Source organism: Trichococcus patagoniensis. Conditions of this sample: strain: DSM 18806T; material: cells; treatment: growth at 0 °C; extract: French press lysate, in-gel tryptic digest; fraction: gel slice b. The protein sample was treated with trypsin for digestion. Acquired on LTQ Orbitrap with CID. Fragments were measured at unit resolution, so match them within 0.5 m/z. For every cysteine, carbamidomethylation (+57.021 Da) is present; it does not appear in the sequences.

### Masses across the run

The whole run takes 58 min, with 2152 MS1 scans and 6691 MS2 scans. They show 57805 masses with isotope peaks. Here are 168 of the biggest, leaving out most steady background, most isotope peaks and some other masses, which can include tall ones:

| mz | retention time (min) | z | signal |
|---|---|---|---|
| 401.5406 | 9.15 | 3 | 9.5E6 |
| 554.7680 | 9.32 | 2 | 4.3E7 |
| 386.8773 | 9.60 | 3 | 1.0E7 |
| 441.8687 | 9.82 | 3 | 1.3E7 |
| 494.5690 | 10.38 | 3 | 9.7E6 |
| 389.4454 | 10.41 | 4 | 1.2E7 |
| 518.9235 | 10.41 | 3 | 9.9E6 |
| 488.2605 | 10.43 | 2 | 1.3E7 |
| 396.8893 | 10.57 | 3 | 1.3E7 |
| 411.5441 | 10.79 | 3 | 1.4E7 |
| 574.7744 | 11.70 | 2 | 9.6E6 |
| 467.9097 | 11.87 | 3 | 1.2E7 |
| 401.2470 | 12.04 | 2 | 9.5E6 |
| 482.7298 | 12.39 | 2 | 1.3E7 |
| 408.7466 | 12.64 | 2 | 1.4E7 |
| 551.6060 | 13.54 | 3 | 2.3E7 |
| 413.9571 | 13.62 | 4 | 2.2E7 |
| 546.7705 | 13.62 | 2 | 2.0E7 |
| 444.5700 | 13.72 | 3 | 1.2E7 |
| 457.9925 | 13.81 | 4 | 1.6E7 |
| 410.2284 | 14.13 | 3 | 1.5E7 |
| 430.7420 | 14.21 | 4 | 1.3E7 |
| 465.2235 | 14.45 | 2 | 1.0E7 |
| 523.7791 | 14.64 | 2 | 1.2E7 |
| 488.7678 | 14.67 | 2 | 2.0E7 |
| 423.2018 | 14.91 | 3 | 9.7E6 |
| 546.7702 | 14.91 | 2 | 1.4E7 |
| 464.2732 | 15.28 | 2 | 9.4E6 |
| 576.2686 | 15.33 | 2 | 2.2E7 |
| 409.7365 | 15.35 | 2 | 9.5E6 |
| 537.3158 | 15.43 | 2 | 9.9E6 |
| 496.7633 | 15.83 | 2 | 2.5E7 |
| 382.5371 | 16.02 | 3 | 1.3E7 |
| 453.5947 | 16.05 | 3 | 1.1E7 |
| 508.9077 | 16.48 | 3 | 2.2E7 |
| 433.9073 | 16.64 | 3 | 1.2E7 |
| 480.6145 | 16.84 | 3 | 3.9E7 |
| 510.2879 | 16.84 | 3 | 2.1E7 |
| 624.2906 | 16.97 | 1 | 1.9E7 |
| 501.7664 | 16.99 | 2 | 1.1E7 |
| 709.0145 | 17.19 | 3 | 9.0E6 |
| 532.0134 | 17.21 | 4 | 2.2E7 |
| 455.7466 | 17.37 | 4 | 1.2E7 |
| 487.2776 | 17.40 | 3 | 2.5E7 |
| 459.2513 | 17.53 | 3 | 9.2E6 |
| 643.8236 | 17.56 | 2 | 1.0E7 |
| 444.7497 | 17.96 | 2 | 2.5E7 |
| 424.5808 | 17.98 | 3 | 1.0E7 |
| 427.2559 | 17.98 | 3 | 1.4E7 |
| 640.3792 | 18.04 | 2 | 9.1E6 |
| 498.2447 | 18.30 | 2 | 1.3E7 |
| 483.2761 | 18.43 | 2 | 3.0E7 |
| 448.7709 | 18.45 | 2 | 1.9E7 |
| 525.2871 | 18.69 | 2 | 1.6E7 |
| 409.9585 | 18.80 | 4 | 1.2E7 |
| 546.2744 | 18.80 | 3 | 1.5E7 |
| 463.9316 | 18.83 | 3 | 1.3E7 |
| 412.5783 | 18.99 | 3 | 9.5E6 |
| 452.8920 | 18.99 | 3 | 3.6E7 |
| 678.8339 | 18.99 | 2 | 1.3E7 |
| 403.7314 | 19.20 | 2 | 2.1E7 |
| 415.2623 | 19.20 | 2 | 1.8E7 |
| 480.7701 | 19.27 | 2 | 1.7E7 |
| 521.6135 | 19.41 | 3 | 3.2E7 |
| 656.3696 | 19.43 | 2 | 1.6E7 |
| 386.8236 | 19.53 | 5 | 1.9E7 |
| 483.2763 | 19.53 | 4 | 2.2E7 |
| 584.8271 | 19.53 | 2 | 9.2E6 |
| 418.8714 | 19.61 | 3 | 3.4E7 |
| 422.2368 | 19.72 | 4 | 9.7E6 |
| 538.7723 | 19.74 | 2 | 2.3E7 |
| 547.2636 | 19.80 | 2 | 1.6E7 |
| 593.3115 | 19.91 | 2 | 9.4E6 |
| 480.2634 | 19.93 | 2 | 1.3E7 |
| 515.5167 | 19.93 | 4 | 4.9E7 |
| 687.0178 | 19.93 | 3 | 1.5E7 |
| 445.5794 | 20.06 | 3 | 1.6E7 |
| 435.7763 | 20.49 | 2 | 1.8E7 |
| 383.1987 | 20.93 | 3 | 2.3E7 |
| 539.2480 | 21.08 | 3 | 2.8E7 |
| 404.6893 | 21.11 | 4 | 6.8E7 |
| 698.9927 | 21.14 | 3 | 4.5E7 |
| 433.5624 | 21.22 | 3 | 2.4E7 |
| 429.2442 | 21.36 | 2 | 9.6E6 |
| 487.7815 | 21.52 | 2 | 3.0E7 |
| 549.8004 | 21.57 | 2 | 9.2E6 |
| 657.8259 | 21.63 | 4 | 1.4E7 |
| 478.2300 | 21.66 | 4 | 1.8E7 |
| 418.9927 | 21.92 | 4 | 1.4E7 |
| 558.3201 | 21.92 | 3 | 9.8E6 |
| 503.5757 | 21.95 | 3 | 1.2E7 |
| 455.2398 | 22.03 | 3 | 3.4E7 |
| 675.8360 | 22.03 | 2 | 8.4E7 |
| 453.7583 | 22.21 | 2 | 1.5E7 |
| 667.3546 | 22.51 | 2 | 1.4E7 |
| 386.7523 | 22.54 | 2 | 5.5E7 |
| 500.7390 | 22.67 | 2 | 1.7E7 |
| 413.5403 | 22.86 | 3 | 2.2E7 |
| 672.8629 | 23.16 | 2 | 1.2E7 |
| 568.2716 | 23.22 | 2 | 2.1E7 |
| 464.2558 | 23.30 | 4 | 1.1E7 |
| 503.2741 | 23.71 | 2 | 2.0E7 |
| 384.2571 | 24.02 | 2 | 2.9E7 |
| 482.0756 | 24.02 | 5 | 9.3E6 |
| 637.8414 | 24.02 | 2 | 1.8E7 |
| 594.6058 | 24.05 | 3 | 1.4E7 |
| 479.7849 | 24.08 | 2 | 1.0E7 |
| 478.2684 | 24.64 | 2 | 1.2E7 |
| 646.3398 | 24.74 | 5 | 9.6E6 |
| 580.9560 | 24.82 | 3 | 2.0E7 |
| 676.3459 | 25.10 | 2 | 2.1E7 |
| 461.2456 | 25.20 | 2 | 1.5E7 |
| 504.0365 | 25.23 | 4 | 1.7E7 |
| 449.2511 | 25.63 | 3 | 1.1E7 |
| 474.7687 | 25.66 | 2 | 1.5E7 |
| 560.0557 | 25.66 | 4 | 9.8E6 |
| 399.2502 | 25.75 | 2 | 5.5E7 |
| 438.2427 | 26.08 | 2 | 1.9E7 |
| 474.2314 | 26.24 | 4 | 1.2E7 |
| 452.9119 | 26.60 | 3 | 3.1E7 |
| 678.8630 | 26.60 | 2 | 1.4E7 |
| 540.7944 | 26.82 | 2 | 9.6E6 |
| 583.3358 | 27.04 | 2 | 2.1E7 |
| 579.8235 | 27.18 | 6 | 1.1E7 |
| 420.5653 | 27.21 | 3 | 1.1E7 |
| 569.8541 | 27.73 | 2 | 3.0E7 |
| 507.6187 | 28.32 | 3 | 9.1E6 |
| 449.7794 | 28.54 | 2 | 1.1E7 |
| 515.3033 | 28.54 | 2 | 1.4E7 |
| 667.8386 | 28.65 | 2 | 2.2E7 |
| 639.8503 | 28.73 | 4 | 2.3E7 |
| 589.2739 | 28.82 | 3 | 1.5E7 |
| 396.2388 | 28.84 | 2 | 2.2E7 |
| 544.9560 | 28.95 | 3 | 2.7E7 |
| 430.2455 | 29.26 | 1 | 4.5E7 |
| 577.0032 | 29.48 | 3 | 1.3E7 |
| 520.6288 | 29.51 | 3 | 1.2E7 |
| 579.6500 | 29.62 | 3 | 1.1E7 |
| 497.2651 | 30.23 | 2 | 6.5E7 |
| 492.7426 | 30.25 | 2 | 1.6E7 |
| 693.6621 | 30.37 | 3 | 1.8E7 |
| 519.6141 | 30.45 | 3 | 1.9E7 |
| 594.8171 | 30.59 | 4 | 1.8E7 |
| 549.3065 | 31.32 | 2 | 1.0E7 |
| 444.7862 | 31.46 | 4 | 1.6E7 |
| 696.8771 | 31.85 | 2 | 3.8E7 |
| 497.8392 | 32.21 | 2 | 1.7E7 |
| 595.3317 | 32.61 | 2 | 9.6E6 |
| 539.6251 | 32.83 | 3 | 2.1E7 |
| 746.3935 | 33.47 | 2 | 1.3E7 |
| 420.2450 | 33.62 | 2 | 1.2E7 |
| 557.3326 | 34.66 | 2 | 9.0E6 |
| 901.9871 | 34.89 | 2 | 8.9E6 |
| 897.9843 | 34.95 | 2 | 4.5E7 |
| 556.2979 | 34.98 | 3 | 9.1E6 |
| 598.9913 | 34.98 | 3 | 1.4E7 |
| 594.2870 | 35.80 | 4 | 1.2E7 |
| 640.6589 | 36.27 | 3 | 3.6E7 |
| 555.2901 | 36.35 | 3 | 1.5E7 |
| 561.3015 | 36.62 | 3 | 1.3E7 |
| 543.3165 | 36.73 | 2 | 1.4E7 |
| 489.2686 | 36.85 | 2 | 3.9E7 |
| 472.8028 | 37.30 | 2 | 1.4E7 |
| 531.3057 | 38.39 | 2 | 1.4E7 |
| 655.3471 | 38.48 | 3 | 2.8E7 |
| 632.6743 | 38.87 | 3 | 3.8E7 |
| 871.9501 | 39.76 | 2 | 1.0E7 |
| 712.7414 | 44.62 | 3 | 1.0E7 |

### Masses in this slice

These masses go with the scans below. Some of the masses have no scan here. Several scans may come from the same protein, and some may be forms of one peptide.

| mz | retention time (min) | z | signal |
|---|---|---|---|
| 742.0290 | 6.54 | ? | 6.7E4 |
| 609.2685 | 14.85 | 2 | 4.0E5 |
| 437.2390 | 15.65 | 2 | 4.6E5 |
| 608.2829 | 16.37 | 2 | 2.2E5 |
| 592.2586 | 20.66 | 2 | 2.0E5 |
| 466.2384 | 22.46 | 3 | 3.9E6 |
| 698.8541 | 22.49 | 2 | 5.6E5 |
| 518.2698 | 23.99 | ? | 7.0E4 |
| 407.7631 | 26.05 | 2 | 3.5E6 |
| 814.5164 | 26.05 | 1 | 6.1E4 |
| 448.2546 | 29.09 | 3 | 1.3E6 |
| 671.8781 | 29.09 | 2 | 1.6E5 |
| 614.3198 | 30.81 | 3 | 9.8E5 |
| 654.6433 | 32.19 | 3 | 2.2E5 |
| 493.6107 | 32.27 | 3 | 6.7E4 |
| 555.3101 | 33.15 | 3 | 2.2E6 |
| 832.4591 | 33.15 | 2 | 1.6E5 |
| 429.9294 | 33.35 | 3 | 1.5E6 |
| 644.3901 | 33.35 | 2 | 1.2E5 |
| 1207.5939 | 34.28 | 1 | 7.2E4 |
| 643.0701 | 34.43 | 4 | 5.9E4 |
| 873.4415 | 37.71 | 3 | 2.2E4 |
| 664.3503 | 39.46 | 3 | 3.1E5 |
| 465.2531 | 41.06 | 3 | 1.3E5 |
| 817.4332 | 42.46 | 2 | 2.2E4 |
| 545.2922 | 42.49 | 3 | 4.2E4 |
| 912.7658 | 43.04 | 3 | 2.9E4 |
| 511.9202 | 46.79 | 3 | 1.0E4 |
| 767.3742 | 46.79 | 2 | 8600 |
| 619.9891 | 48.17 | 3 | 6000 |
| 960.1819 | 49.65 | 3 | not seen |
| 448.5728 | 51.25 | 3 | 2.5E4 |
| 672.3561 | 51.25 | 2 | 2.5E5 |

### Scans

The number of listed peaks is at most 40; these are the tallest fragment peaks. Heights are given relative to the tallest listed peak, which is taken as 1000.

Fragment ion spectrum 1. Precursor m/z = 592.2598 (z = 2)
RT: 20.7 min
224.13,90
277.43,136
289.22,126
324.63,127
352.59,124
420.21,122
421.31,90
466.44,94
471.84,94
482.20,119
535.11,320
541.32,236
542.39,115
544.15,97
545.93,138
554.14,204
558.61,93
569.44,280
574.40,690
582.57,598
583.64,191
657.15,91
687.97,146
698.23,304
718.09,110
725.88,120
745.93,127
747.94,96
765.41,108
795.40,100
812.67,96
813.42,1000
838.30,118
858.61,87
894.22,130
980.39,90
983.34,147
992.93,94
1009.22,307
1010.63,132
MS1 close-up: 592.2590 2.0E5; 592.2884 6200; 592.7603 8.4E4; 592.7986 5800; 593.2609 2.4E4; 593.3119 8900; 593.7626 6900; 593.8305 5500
Peak assignments: y2 at 289.22; y3 at 420.21; y4 at 535.11; y5 at 698.23; y6 at 813.42; y8 at 983.34; b9 at 1009.22
Sequence: EAGIDYDMNR
Certainty: 99%
From: Dihydroxy-acid dehydratase (ilvD, A0A2T5IPE6)

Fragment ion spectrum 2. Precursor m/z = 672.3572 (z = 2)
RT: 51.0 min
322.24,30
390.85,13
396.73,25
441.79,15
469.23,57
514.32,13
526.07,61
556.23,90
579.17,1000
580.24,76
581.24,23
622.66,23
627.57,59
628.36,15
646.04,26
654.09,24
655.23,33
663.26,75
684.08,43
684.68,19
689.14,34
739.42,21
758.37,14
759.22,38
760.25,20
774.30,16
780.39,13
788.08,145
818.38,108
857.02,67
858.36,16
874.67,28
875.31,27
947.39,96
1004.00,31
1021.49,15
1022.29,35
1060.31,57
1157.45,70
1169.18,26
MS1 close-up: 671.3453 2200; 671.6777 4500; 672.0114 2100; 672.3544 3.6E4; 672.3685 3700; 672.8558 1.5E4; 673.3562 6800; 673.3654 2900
Peak assignments: y2 at 322.24; y3 at 469.23; y4 at 556.23; y5 at 655.23; y6 at 818.38; y7 at 947.39; y8 at 1060.31; y9 at 1157.45; y9++ at 579.17; y10++ at 622.66; b5 at 526.07; b6 at 689.14; b7 at 788.08; b8 at 875.31; b9 at 1022.29; parent-H2O++ at 663.26
Sequence: VSPLEYVSFFR
Certainty: 99%
From: CvpA family protein (C8U37_10541, A0A2T5IMU3)

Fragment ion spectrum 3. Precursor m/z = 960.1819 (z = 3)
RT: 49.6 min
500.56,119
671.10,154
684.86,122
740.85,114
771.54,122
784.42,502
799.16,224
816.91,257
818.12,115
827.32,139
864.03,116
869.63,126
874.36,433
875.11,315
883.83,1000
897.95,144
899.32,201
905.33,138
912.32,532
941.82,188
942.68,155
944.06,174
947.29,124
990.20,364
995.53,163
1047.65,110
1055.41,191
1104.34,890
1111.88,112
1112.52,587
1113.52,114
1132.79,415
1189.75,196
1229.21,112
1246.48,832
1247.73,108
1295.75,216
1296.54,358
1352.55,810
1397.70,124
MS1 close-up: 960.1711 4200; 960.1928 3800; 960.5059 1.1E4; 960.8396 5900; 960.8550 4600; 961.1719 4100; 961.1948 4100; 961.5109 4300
Peak assignments: y6 at 671.10; y7 at 784.42; y8 at 899.32; y10 at 1055.41; y11 at 1112.52; y14 at 1397.70; y19++ at 947.29; b13++ at 684.86; b16++ at 827.32; b17++ at 883.83; b18++ at 912.32; b20++ at 990.20; b21++ at 1047.65; b22++ at 1104.34; b23++ at 1132.79; b24++ at 1189.75; b25++ at 1246.48; b26++ at 1296.54; b27++ at 1352.55; b7-H2O or b15++ at 799.16; y11 isotope at 1113.52
Sequence: M(ox)HM(ox)TGQVPAGNVLIDGIGVGDIGNIVLR
Certainty: 98%
From: Ribonuclease J (rnj, A0A2T5IRE2)

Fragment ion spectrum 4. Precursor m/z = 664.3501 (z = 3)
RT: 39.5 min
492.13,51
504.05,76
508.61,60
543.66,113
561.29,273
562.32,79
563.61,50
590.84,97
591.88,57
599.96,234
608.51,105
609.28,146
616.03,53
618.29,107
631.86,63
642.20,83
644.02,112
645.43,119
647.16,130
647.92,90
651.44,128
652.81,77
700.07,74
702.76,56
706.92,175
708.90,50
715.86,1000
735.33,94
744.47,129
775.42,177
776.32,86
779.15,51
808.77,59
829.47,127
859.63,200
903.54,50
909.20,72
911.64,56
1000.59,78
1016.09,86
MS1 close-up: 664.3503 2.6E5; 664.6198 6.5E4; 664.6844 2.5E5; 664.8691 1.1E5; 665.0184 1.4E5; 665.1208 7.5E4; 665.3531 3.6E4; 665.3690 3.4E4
Peak assignments: nothing assigned
Sequence: not identified

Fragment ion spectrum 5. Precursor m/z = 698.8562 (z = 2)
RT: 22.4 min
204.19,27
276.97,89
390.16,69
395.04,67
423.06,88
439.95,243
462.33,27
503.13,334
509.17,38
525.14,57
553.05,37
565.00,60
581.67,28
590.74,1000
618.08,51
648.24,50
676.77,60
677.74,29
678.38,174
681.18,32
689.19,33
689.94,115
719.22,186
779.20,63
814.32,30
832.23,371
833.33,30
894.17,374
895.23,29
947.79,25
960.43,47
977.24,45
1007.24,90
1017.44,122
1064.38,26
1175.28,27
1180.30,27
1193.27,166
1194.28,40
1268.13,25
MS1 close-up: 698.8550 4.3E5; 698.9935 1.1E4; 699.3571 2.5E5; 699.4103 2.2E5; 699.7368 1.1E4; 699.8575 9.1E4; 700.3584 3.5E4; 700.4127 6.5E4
Peak assignments: y2 at 204.19; y4 at 390.16; y5 at 503.13; y6 at 618.08; y7 at 719.22; y8 at 832.23; y9 at 960.43; y10 at 1017.44; y10++ at 509.17; y11 at 1180.30; y11++ at 590.74; y12++ at 648.24; b5 at 565.00; b6 at 678.38; b7 at 779.20; b8 at 894.17; b9 at 1007.24; b10 at 1064.38; b11 at 1193.27; y8-H2O at 814.32; y11-H2O++ at 581.67; b11-H2O at 1175.28; parent-H2O++ at 689.94; y8 isotope at 833.33; b8 isotope at 895.23; b11 isotope at 1194.28
Sequence: TDYGKITDIGEGK
Certainty: 99%
From: Ribonuclease J (rnj, A0A2T5IRE2)

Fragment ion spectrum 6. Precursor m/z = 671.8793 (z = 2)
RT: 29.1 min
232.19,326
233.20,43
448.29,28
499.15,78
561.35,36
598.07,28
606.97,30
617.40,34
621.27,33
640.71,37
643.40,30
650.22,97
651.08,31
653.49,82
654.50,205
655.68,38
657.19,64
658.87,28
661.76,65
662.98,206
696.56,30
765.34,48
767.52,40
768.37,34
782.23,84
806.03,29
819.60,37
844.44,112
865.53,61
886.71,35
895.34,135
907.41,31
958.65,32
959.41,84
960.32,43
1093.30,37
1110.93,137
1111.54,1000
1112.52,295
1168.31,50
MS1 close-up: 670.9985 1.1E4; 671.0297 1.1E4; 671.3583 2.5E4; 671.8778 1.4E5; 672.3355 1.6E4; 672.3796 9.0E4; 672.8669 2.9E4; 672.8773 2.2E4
Peak assignments: y2 at 232.19; y5 at 561.35; y8 at 844.44; y9 at 959.41; y12++ at 643.40; b5 at 499.15; b6 at 598.07; b8 at 782.23; b9 at 895.34; b11 at 1111.54; y6-NH3 at 657.19; b8-NH3 at 765.34; parent-H2O++ at 662.98; y9 isotope at 960.32; b11 isotope at 1112.52
Sequence: GLGRDVALITDGR
Certainty: 99%
From: Dihydroxy-acid dehydratase (ilvD, A0A2T5IPE6)

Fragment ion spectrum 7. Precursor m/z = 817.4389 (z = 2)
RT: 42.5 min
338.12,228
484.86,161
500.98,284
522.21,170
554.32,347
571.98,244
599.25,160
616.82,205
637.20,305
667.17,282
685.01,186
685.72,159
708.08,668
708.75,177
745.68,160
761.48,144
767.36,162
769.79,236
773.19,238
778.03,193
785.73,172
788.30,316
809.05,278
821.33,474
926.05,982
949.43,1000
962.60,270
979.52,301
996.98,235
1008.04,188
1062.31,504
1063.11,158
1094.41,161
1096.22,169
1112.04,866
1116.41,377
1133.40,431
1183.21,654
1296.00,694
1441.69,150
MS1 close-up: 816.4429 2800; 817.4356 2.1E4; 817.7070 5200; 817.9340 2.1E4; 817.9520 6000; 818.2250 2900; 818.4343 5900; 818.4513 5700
Peak assignments: y2 at 338.12; y4 at 522.21; y5 at 637.20; y6 at 708.08; y7 at 821.33; y8 at 949.43; y9 at 1062.31; y10 at 1133.40; b5 at 500.98; b6 at 571.98; b7 at 685.01; b9 at 926.05; b12 at 1183.21; b7-H2O at 667.17; b11-H2O at 1094.41; b14-H2O at 1441.69; parent-NH3++ at 809.05; y9 isotope at 1063.11
Sequence: LSGDQAIQIADALYR
Certainty: 99%
From: tRNA modification GTPase MnmE (mnmE, A0A2T5IIH8)

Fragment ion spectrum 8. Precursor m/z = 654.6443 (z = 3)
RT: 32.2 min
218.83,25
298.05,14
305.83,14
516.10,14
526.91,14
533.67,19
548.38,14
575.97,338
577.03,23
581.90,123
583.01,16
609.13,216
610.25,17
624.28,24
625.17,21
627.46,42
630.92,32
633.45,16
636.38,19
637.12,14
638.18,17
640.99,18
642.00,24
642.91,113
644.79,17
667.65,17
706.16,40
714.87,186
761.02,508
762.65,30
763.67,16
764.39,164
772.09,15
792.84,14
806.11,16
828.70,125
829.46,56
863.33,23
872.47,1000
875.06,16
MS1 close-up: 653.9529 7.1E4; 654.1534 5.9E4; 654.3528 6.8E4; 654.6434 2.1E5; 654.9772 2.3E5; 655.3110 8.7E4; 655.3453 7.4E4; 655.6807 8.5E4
Peak assignments: y11++ at 714.87; y12++ at 764.39; y13++ at 828.70; y14++ at 872.47; y14+++ at 581.90; y10-H2O++ at 642.00; y14-H2O++ at 863.33
Sequence: AFSEVQM(ox)SGLWDEYKR
Certainty: 90%
From: Nicotinate phosphoribosyltransferase (C8U37_106171, A0A2T5IMK1)

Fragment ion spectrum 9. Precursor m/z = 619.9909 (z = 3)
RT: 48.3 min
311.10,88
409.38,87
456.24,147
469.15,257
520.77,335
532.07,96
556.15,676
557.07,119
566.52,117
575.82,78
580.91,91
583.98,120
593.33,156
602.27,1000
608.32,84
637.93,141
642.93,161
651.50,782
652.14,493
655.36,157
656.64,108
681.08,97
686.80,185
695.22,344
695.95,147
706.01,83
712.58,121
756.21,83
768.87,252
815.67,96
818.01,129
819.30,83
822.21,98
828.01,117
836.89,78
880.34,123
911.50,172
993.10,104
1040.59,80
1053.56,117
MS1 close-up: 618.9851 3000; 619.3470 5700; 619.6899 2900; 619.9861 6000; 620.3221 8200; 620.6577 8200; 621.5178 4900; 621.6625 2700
Compared with scan 2, this peptide measures about 514.25 Da heavier. Shared peaks include scan 2's y3, y4 and y5. Shifted by that mass: scan 2's b5 to 1040.59 (b10 here).
Peak assignments: y3 at 469.15; y4 at 556.15; y5 at 655.36; b9 at 911.50; b9++ at 456.24; b10 at 1040.59; b10++ at 520.77; b11++ at 602.27; b12++ at 651.50; b13++ at 695.22; b14++ at 768.87; b11-H2O++ at 593.33; b12-H2O++ at 642.93; y4 isotope at 557.07
Sequence: GDSVRVSPLEYVSFFR
Certainty: 90%
From: CvpA family protein (C8U37_10541, A0A2T5IMU3)

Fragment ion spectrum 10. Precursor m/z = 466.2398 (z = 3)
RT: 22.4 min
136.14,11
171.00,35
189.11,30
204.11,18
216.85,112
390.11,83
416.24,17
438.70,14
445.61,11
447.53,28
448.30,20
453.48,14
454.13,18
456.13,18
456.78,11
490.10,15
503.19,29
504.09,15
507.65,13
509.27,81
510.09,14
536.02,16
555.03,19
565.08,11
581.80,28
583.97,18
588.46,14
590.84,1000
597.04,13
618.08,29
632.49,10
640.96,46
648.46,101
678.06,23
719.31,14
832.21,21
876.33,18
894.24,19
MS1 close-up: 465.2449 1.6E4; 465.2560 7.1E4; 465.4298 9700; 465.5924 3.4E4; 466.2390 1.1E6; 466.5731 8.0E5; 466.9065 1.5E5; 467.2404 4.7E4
Same neutral mass as scan 5, at another charge and at about the same time. Recurring here: scan 5's b6, y5, y6, y8, y10++, y11++ and y12++.
Peak assignments: y5 at 503.19; y6 at 618.08; y8 at 832.21; y10++ at 509.27; y11++ at 590.84; y12++ at 648.46; b2 at 216.85; b6 at 678.06; b8++ at 447.53; y11-H2O++ at 581.80; y4 or b7++ at 390.11
Sequence: TDYGKITDIGEGK
Certainty: 99%
From: Ribonuclease J (rnj, A0A2T5IRE2)

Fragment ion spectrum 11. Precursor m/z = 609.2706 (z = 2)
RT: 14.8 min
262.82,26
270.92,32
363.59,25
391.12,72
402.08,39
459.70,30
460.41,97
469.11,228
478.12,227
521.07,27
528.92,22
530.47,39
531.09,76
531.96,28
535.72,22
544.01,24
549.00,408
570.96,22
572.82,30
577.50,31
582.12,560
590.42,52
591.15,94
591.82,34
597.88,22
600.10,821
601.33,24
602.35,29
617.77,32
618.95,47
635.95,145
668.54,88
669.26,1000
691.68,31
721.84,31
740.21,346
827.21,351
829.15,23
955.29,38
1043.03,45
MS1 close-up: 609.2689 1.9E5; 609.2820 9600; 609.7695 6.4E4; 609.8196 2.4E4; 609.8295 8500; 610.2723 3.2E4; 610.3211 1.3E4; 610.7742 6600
Peak assignments: y4 at 582.12; y5 at 669.26; y6 at 740.21; y7 at 827.21; y8 at 955.29; y9++ at 535.72; b2 at 262.82; b3 at 391.12; b4 at 478.12; b5 at 549.00; b6 at 635.95; y8-H2O++ at 469.11; b5-H2O at 531.09; a5 at 521.07; parent-H2O++ at 600.10
Sequence: FDQSASPM(ox)YR
Certainty: 99%
From: Ribonuclease J (rnj, A0A2T5IRE2)

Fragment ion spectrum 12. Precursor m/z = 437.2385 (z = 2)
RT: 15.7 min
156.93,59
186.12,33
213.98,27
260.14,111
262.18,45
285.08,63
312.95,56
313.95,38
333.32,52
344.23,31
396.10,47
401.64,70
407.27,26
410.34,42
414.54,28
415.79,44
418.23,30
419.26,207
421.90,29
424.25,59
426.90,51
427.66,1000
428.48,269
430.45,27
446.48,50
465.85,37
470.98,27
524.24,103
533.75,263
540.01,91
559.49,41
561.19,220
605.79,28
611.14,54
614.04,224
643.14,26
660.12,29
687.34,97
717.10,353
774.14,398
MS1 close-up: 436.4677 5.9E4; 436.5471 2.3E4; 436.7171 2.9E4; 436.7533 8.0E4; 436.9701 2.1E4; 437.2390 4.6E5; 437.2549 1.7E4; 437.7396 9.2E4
Peak assignments: y2 at 260.14; y5 at 561.19; y6 at 660.12; y7 at 717.10; y8 at 774.14; b2 at 156.93; b3 at 213.98; b4 at 312.95; b7 at 614.04; y6-NH3 at 643.14; a3 at 186.12; a4 at 285.08
Sequence: VGGVDADIK
Certainty: 99%
From: Dihydroxy-acid dehydratase (ilvD, A0A2T5IPE6)

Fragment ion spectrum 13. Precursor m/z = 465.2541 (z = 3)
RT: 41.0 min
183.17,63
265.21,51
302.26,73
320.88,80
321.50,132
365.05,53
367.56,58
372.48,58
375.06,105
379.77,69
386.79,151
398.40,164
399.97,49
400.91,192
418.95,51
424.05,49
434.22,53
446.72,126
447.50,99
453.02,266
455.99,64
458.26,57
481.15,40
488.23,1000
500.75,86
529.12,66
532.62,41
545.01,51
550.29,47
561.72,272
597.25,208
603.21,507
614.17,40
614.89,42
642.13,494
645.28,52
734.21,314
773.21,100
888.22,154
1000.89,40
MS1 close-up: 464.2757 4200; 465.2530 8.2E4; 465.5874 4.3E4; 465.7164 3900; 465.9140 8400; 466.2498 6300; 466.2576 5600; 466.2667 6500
Peak assignments: y3 at 375.06; y4 at 488.23; y5 at 603.21; y5++ at 302.26; y6 at 734.21; y6++ at 367.56; y7++ at 424.05; y9++ at 561.72; y10++ at 597.25; y10+++ at 398.40; b4 at 418.95; b5-H2O at 529.12; b6-H2O++ at 321.50; b7-H2O at 773.21; b8-H2O at 888.22
Sequence: EAAFKLMDLVEK
Certainty: 99%
From: Dihydroxy-acid dehydratase (ilvD, A0A2T5IPE6)

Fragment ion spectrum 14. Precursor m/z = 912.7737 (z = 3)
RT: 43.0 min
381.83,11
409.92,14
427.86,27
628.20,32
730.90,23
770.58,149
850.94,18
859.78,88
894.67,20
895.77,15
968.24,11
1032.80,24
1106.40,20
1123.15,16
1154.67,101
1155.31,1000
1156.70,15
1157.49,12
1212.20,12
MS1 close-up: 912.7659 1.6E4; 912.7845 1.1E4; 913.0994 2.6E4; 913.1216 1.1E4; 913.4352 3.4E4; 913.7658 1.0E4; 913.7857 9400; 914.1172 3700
Peak assignments: y14++ at 730.90; y19++ at 1032.80; y21++ at 1155.31; y21+++ at 770.58
Sequence: EAGGIPFEFNTIGVDDGIAM(ox)GHIGM(ox)R
Certainty: 90%
From: Dihydroxy-acid dehydratase (ilvD, A0A2T5IPE6)

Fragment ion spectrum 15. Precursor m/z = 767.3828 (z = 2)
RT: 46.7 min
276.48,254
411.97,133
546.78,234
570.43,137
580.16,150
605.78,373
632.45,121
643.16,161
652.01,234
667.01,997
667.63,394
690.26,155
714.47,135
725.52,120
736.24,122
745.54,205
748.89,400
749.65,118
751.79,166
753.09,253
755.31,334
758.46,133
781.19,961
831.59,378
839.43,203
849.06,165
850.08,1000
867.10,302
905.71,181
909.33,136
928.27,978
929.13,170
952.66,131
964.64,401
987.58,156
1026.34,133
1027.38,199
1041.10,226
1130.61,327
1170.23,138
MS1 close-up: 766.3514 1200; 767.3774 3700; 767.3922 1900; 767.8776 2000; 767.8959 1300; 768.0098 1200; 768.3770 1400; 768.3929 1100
Peak assignments: y5 at 667.01; y6 at 781.19; y7 at 928.27; y9 at 1170.23; b6 at 753.09; b7 at 867.10; parent-H2O++ at 758.46; y7 isotope at 929.13
Sequence: YLSEIFNPFM(ox)TR
Certainty: 99%
From: Penicillin-binding protein 2B (C8U37_101115, A0A2T5IR55)

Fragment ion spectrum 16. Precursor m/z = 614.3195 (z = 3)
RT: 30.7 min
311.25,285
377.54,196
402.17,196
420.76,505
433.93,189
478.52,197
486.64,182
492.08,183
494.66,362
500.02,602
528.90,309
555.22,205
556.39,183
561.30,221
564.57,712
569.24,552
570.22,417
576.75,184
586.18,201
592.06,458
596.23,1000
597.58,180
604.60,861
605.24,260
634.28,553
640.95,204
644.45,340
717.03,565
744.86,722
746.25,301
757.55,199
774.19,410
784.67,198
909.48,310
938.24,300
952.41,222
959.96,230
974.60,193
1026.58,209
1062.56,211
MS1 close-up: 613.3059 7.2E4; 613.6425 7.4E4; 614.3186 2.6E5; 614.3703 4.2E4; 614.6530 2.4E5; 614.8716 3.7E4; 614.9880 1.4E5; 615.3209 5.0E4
Peak assignments: y5 at 561.30; y9 at 974.60; b5 at 555.22; b7++ at 377.54; b12++ at 640.95; b15++ at 774.19; b14-H2O++ at 717.03
Sequence: M(ox)QAAHAQLANEVGIPFK
Certainty: 85%
From: Ribonuclease J (rnj, A0A2T5IRE2)

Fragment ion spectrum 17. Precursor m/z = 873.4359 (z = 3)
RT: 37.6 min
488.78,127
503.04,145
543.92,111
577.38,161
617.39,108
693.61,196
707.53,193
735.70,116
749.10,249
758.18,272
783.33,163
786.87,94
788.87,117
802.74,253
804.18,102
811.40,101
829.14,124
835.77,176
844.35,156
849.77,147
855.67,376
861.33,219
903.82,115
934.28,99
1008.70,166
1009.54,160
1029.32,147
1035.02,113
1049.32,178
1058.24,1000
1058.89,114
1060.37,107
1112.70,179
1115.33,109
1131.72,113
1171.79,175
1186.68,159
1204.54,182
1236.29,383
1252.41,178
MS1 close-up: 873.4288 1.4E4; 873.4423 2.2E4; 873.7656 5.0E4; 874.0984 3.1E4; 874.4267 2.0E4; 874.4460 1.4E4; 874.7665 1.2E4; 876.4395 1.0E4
Peak assignments: y4 at 503.04; y11 at 1204.54; y14++ at 783.33; y20++ at 1131.72; y23+++ at 849.77; b14++ at 758.18; b15++ at 786.87; b20++ at 1058.24; b21++ at 1115.33; b23++ at 1236.29; y9-NH3 at 1029.32; y7 or b16++ at 844.35
Sequence: ADGIPHYVTVDM(ox)VTGDSELVNLEK
Certainty: 90%
From: CvpA family protein (C8U37_10541, A0A2T5IMU3)

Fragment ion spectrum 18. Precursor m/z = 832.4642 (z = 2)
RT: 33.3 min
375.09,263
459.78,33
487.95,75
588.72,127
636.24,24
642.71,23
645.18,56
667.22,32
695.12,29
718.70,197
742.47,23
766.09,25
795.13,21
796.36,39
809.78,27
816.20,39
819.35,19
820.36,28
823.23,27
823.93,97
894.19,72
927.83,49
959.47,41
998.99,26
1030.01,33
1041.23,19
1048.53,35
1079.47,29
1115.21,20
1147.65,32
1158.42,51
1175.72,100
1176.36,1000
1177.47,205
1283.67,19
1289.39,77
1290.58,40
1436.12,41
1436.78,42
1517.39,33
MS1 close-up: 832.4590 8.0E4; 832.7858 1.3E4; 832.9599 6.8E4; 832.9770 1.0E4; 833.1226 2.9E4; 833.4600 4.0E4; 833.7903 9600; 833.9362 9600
Peak assignments: y8 at 894.19; y10 at 1079.47; y11 at 1176.36; y11++ at 588.72; y12 at 1289.39; y12++ at 645.18; y13++ at 718.70; b3 at 375.09; b4 at 487.95; b10 at 1041.23; b14 at 1517.39; y7-H2O at 819.35; y11-H2O at 1158.42; parent-H2O++ at 823.23; y11 isotope at 1177.47; y12 isotope at 1290.58
Sequence: NIFIPGKGDVIEYAK
Certainty: 99%
From: Ribonuclease J (rnj, A0A2T5IRE2)

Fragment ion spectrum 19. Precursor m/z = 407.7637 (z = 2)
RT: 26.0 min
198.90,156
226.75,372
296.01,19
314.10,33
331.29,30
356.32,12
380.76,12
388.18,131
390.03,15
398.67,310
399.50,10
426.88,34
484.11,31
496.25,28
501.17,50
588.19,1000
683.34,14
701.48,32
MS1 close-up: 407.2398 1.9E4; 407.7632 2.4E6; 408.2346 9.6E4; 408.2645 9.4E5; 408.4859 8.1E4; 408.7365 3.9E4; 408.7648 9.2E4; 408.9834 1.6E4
Peak assignments: y3 at 331.29; y4 at 388.18; y5 at 501.17; y6 at 588.19; y7 at 701.48; b2 at 226.75; y7-H2O at 683.34; a2 at 198.90; parent-H2O++ at 398.67
Sequence: IISLGGVR
Certainty: 99%
From: Ribonuclease J (rnj, A0A2T5IRE2)

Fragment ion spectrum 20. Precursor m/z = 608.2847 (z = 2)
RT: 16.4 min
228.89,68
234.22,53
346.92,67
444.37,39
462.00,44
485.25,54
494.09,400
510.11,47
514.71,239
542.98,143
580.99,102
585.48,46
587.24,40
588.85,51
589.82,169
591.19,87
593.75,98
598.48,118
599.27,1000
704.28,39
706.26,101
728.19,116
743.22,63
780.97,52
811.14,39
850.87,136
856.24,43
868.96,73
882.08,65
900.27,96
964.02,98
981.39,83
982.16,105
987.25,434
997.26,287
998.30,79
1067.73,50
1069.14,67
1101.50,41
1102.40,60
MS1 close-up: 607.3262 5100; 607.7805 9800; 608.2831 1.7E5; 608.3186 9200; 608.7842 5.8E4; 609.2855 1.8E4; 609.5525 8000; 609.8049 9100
Peak assignments: y3 at 346.92; y4 at 510.11; y5 at 580.99; y6 at 728.19; y8 at 900.27; y9 at 987.25; y9++ at 494.09; y10 at 1102.40; b2 at 228.89; b7 at 706.26; b8 at 868.96; b9 at 982.16; b10 at 1069.14; y8-H2O at 882.08; b9-H2O at 964.02; parent-H2O++ at 599.27
Sequence: LDSGDM(ox)AYISK
Certainty: 99%
From: Nicotinate phosphoribosyltransferase (C8U37_106171, A0A2T5IMK1)

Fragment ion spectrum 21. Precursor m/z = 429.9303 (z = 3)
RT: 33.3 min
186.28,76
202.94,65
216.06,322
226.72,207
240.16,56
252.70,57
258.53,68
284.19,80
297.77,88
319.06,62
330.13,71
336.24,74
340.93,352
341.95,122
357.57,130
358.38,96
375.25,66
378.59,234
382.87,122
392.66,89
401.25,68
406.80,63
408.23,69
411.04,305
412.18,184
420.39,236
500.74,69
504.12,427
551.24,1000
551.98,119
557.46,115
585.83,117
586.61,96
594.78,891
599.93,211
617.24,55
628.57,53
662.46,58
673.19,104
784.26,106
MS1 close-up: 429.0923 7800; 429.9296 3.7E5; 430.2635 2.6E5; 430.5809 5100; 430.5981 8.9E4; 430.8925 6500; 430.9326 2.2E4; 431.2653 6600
Peak assignments: y4 at 504.12; y4++ at 252.70; y5 at 617.24; y9++ at 551.24; y10++ at 594.78; b6++ at 336.24; b7++ at 392.66; y10-H2O++ at 585.83
Sequence: VSIDKQLPFIK
Certainty: 99%
From: CvpA family protein (C8U37_10541, A0A2T5IMU3)

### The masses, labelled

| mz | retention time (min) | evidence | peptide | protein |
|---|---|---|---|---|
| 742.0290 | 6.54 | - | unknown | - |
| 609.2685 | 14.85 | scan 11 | FDQSASPM(ox)YR | rnj |
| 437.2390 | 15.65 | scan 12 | VGGVDADIK | ilvD |
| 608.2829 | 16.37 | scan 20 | LDSGDM(ox)AYISK | Nicotinate phosphoribosyltransferase (A0A2T5IMK1) |
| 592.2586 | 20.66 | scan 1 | EAGIDYDMNR | ilvD |
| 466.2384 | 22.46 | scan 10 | TDYGKITDIGEGK | rnj |
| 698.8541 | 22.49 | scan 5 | TDYGKITDIGEGK | rnj |
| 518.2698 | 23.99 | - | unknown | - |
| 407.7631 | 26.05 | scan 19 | IISLGGVR | rnj |
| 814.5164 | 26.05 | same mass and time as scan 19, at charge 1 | IISLGGVR | rnj |
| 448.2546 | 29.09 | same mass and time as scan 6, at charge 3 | GLGRDVALITDGR | ilvD |
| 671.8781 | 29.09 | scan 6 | GLGRDVALITDGR | ilvD |
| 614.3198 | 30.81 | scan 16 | M(ox)QAAHAQLANEVGIPFK | rnj |
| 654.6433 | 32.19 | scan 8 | AFSEVQM(ox)SGLWDEYKR | Nicotinate phosphoribosyltransferase (A0A2T5IMK1) |
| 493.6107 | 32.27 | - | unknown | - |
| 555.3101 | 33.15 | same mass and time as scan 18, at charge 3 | NIFIPGKGDVIEYAK | rnj |
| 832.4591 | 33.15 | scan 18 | NIFIPGKGDVIEYAK | rnj |
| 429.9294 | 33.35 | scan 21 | VSIDKQLPFIK | CvpA family protein (A0A2T5IMU3) |
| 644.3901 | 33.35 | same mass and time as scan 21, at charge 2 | VSIDKQLPFIK | CvpA family protein (A0A2T5IMU3) |
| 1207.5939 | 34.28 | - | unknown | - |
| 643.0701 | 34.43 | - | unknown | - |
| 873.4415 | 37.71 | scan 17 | ADGIPHYVTVDM(ox)VTGDSELVNLEK | CvpA family protein (A0A2T5IMU3) |
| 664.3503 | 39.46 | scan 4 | unknown | - |
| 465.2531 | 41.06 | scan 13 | EAAFKLMDLVEK | ilvD |
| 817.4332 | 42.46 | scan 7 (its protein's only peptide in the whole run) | LSGDQAIQIADALYR | mnmE (rests on one peptide) |
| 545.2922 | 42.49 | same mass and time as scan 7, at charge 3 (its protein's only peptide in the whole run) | LSGDQAIQIADALYR | mnmE (rests on one peptide) |
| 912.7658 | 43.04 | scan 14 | EAGGIPFEFNTIGVDDGIAM(ox)GHIGM(ox)R | ilvD |
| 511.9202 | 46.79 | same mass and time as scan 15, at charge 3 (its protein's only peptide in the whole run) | YLSEIFNPFM(ox)TR | Penicillin-binding protein 2B (A0A2T5IR55) (rests on one peptide) |
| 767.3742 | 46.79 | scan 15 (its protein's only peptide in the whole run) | YLSEIFNPFM(ox)TR | Penicillin-binding protein 2B (A0A2T5IR55) (rests on one peptide) |
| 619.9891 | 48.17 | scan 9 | GDSVRVSPLEYVSFFR | CvpA family protein (A0A2T5IMU3) |
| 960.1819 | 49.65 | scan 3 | M(ox)HM(ox)TGQVPAGNVLIDGIGVGDIGNIVLR | rnj |
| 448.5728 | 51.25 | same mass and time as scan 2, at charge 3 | VSPLEYVSFFR | CvpA family protein (A0A2T5IMU3) |
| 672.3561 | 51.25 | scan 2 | VSPLEYVSFFR | CvpA family protein (A0A2T5IMU3) |

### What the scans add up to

- Scans 1, 6, 12, 13 and 14: 5 peptides of Dihydroxy-acid dehydratase (ilvD, A0A2T5IPE6). These scans cover residues 65-90, 233-244, 283-292, 392-400 and 457-469 of its 565 residues.
- Scans 2, 9, 17 and 21: 4 peptides of CvpA family protein (C8U37_10541, A0A2T5IMU3). These scans cover residues 155-170, 176-199 and 495-505 of its 525 residues.
- Scans 3, 5, 10, 11, 16, 18 and 19: 6 peptides of Ribonuclease J (rnj, A0A2T5IRE2). These scans cover residues 6-13, 163-185, 392-423 and 426-453 of its 559 residues.
- Scans 8 and 20: 2 peptides of Nicotinate phosphoribosyltransferase (C8U37_106171, A0A2T5IMK1). These scans cover residues 263-273 and 438-453 of its 494 residues.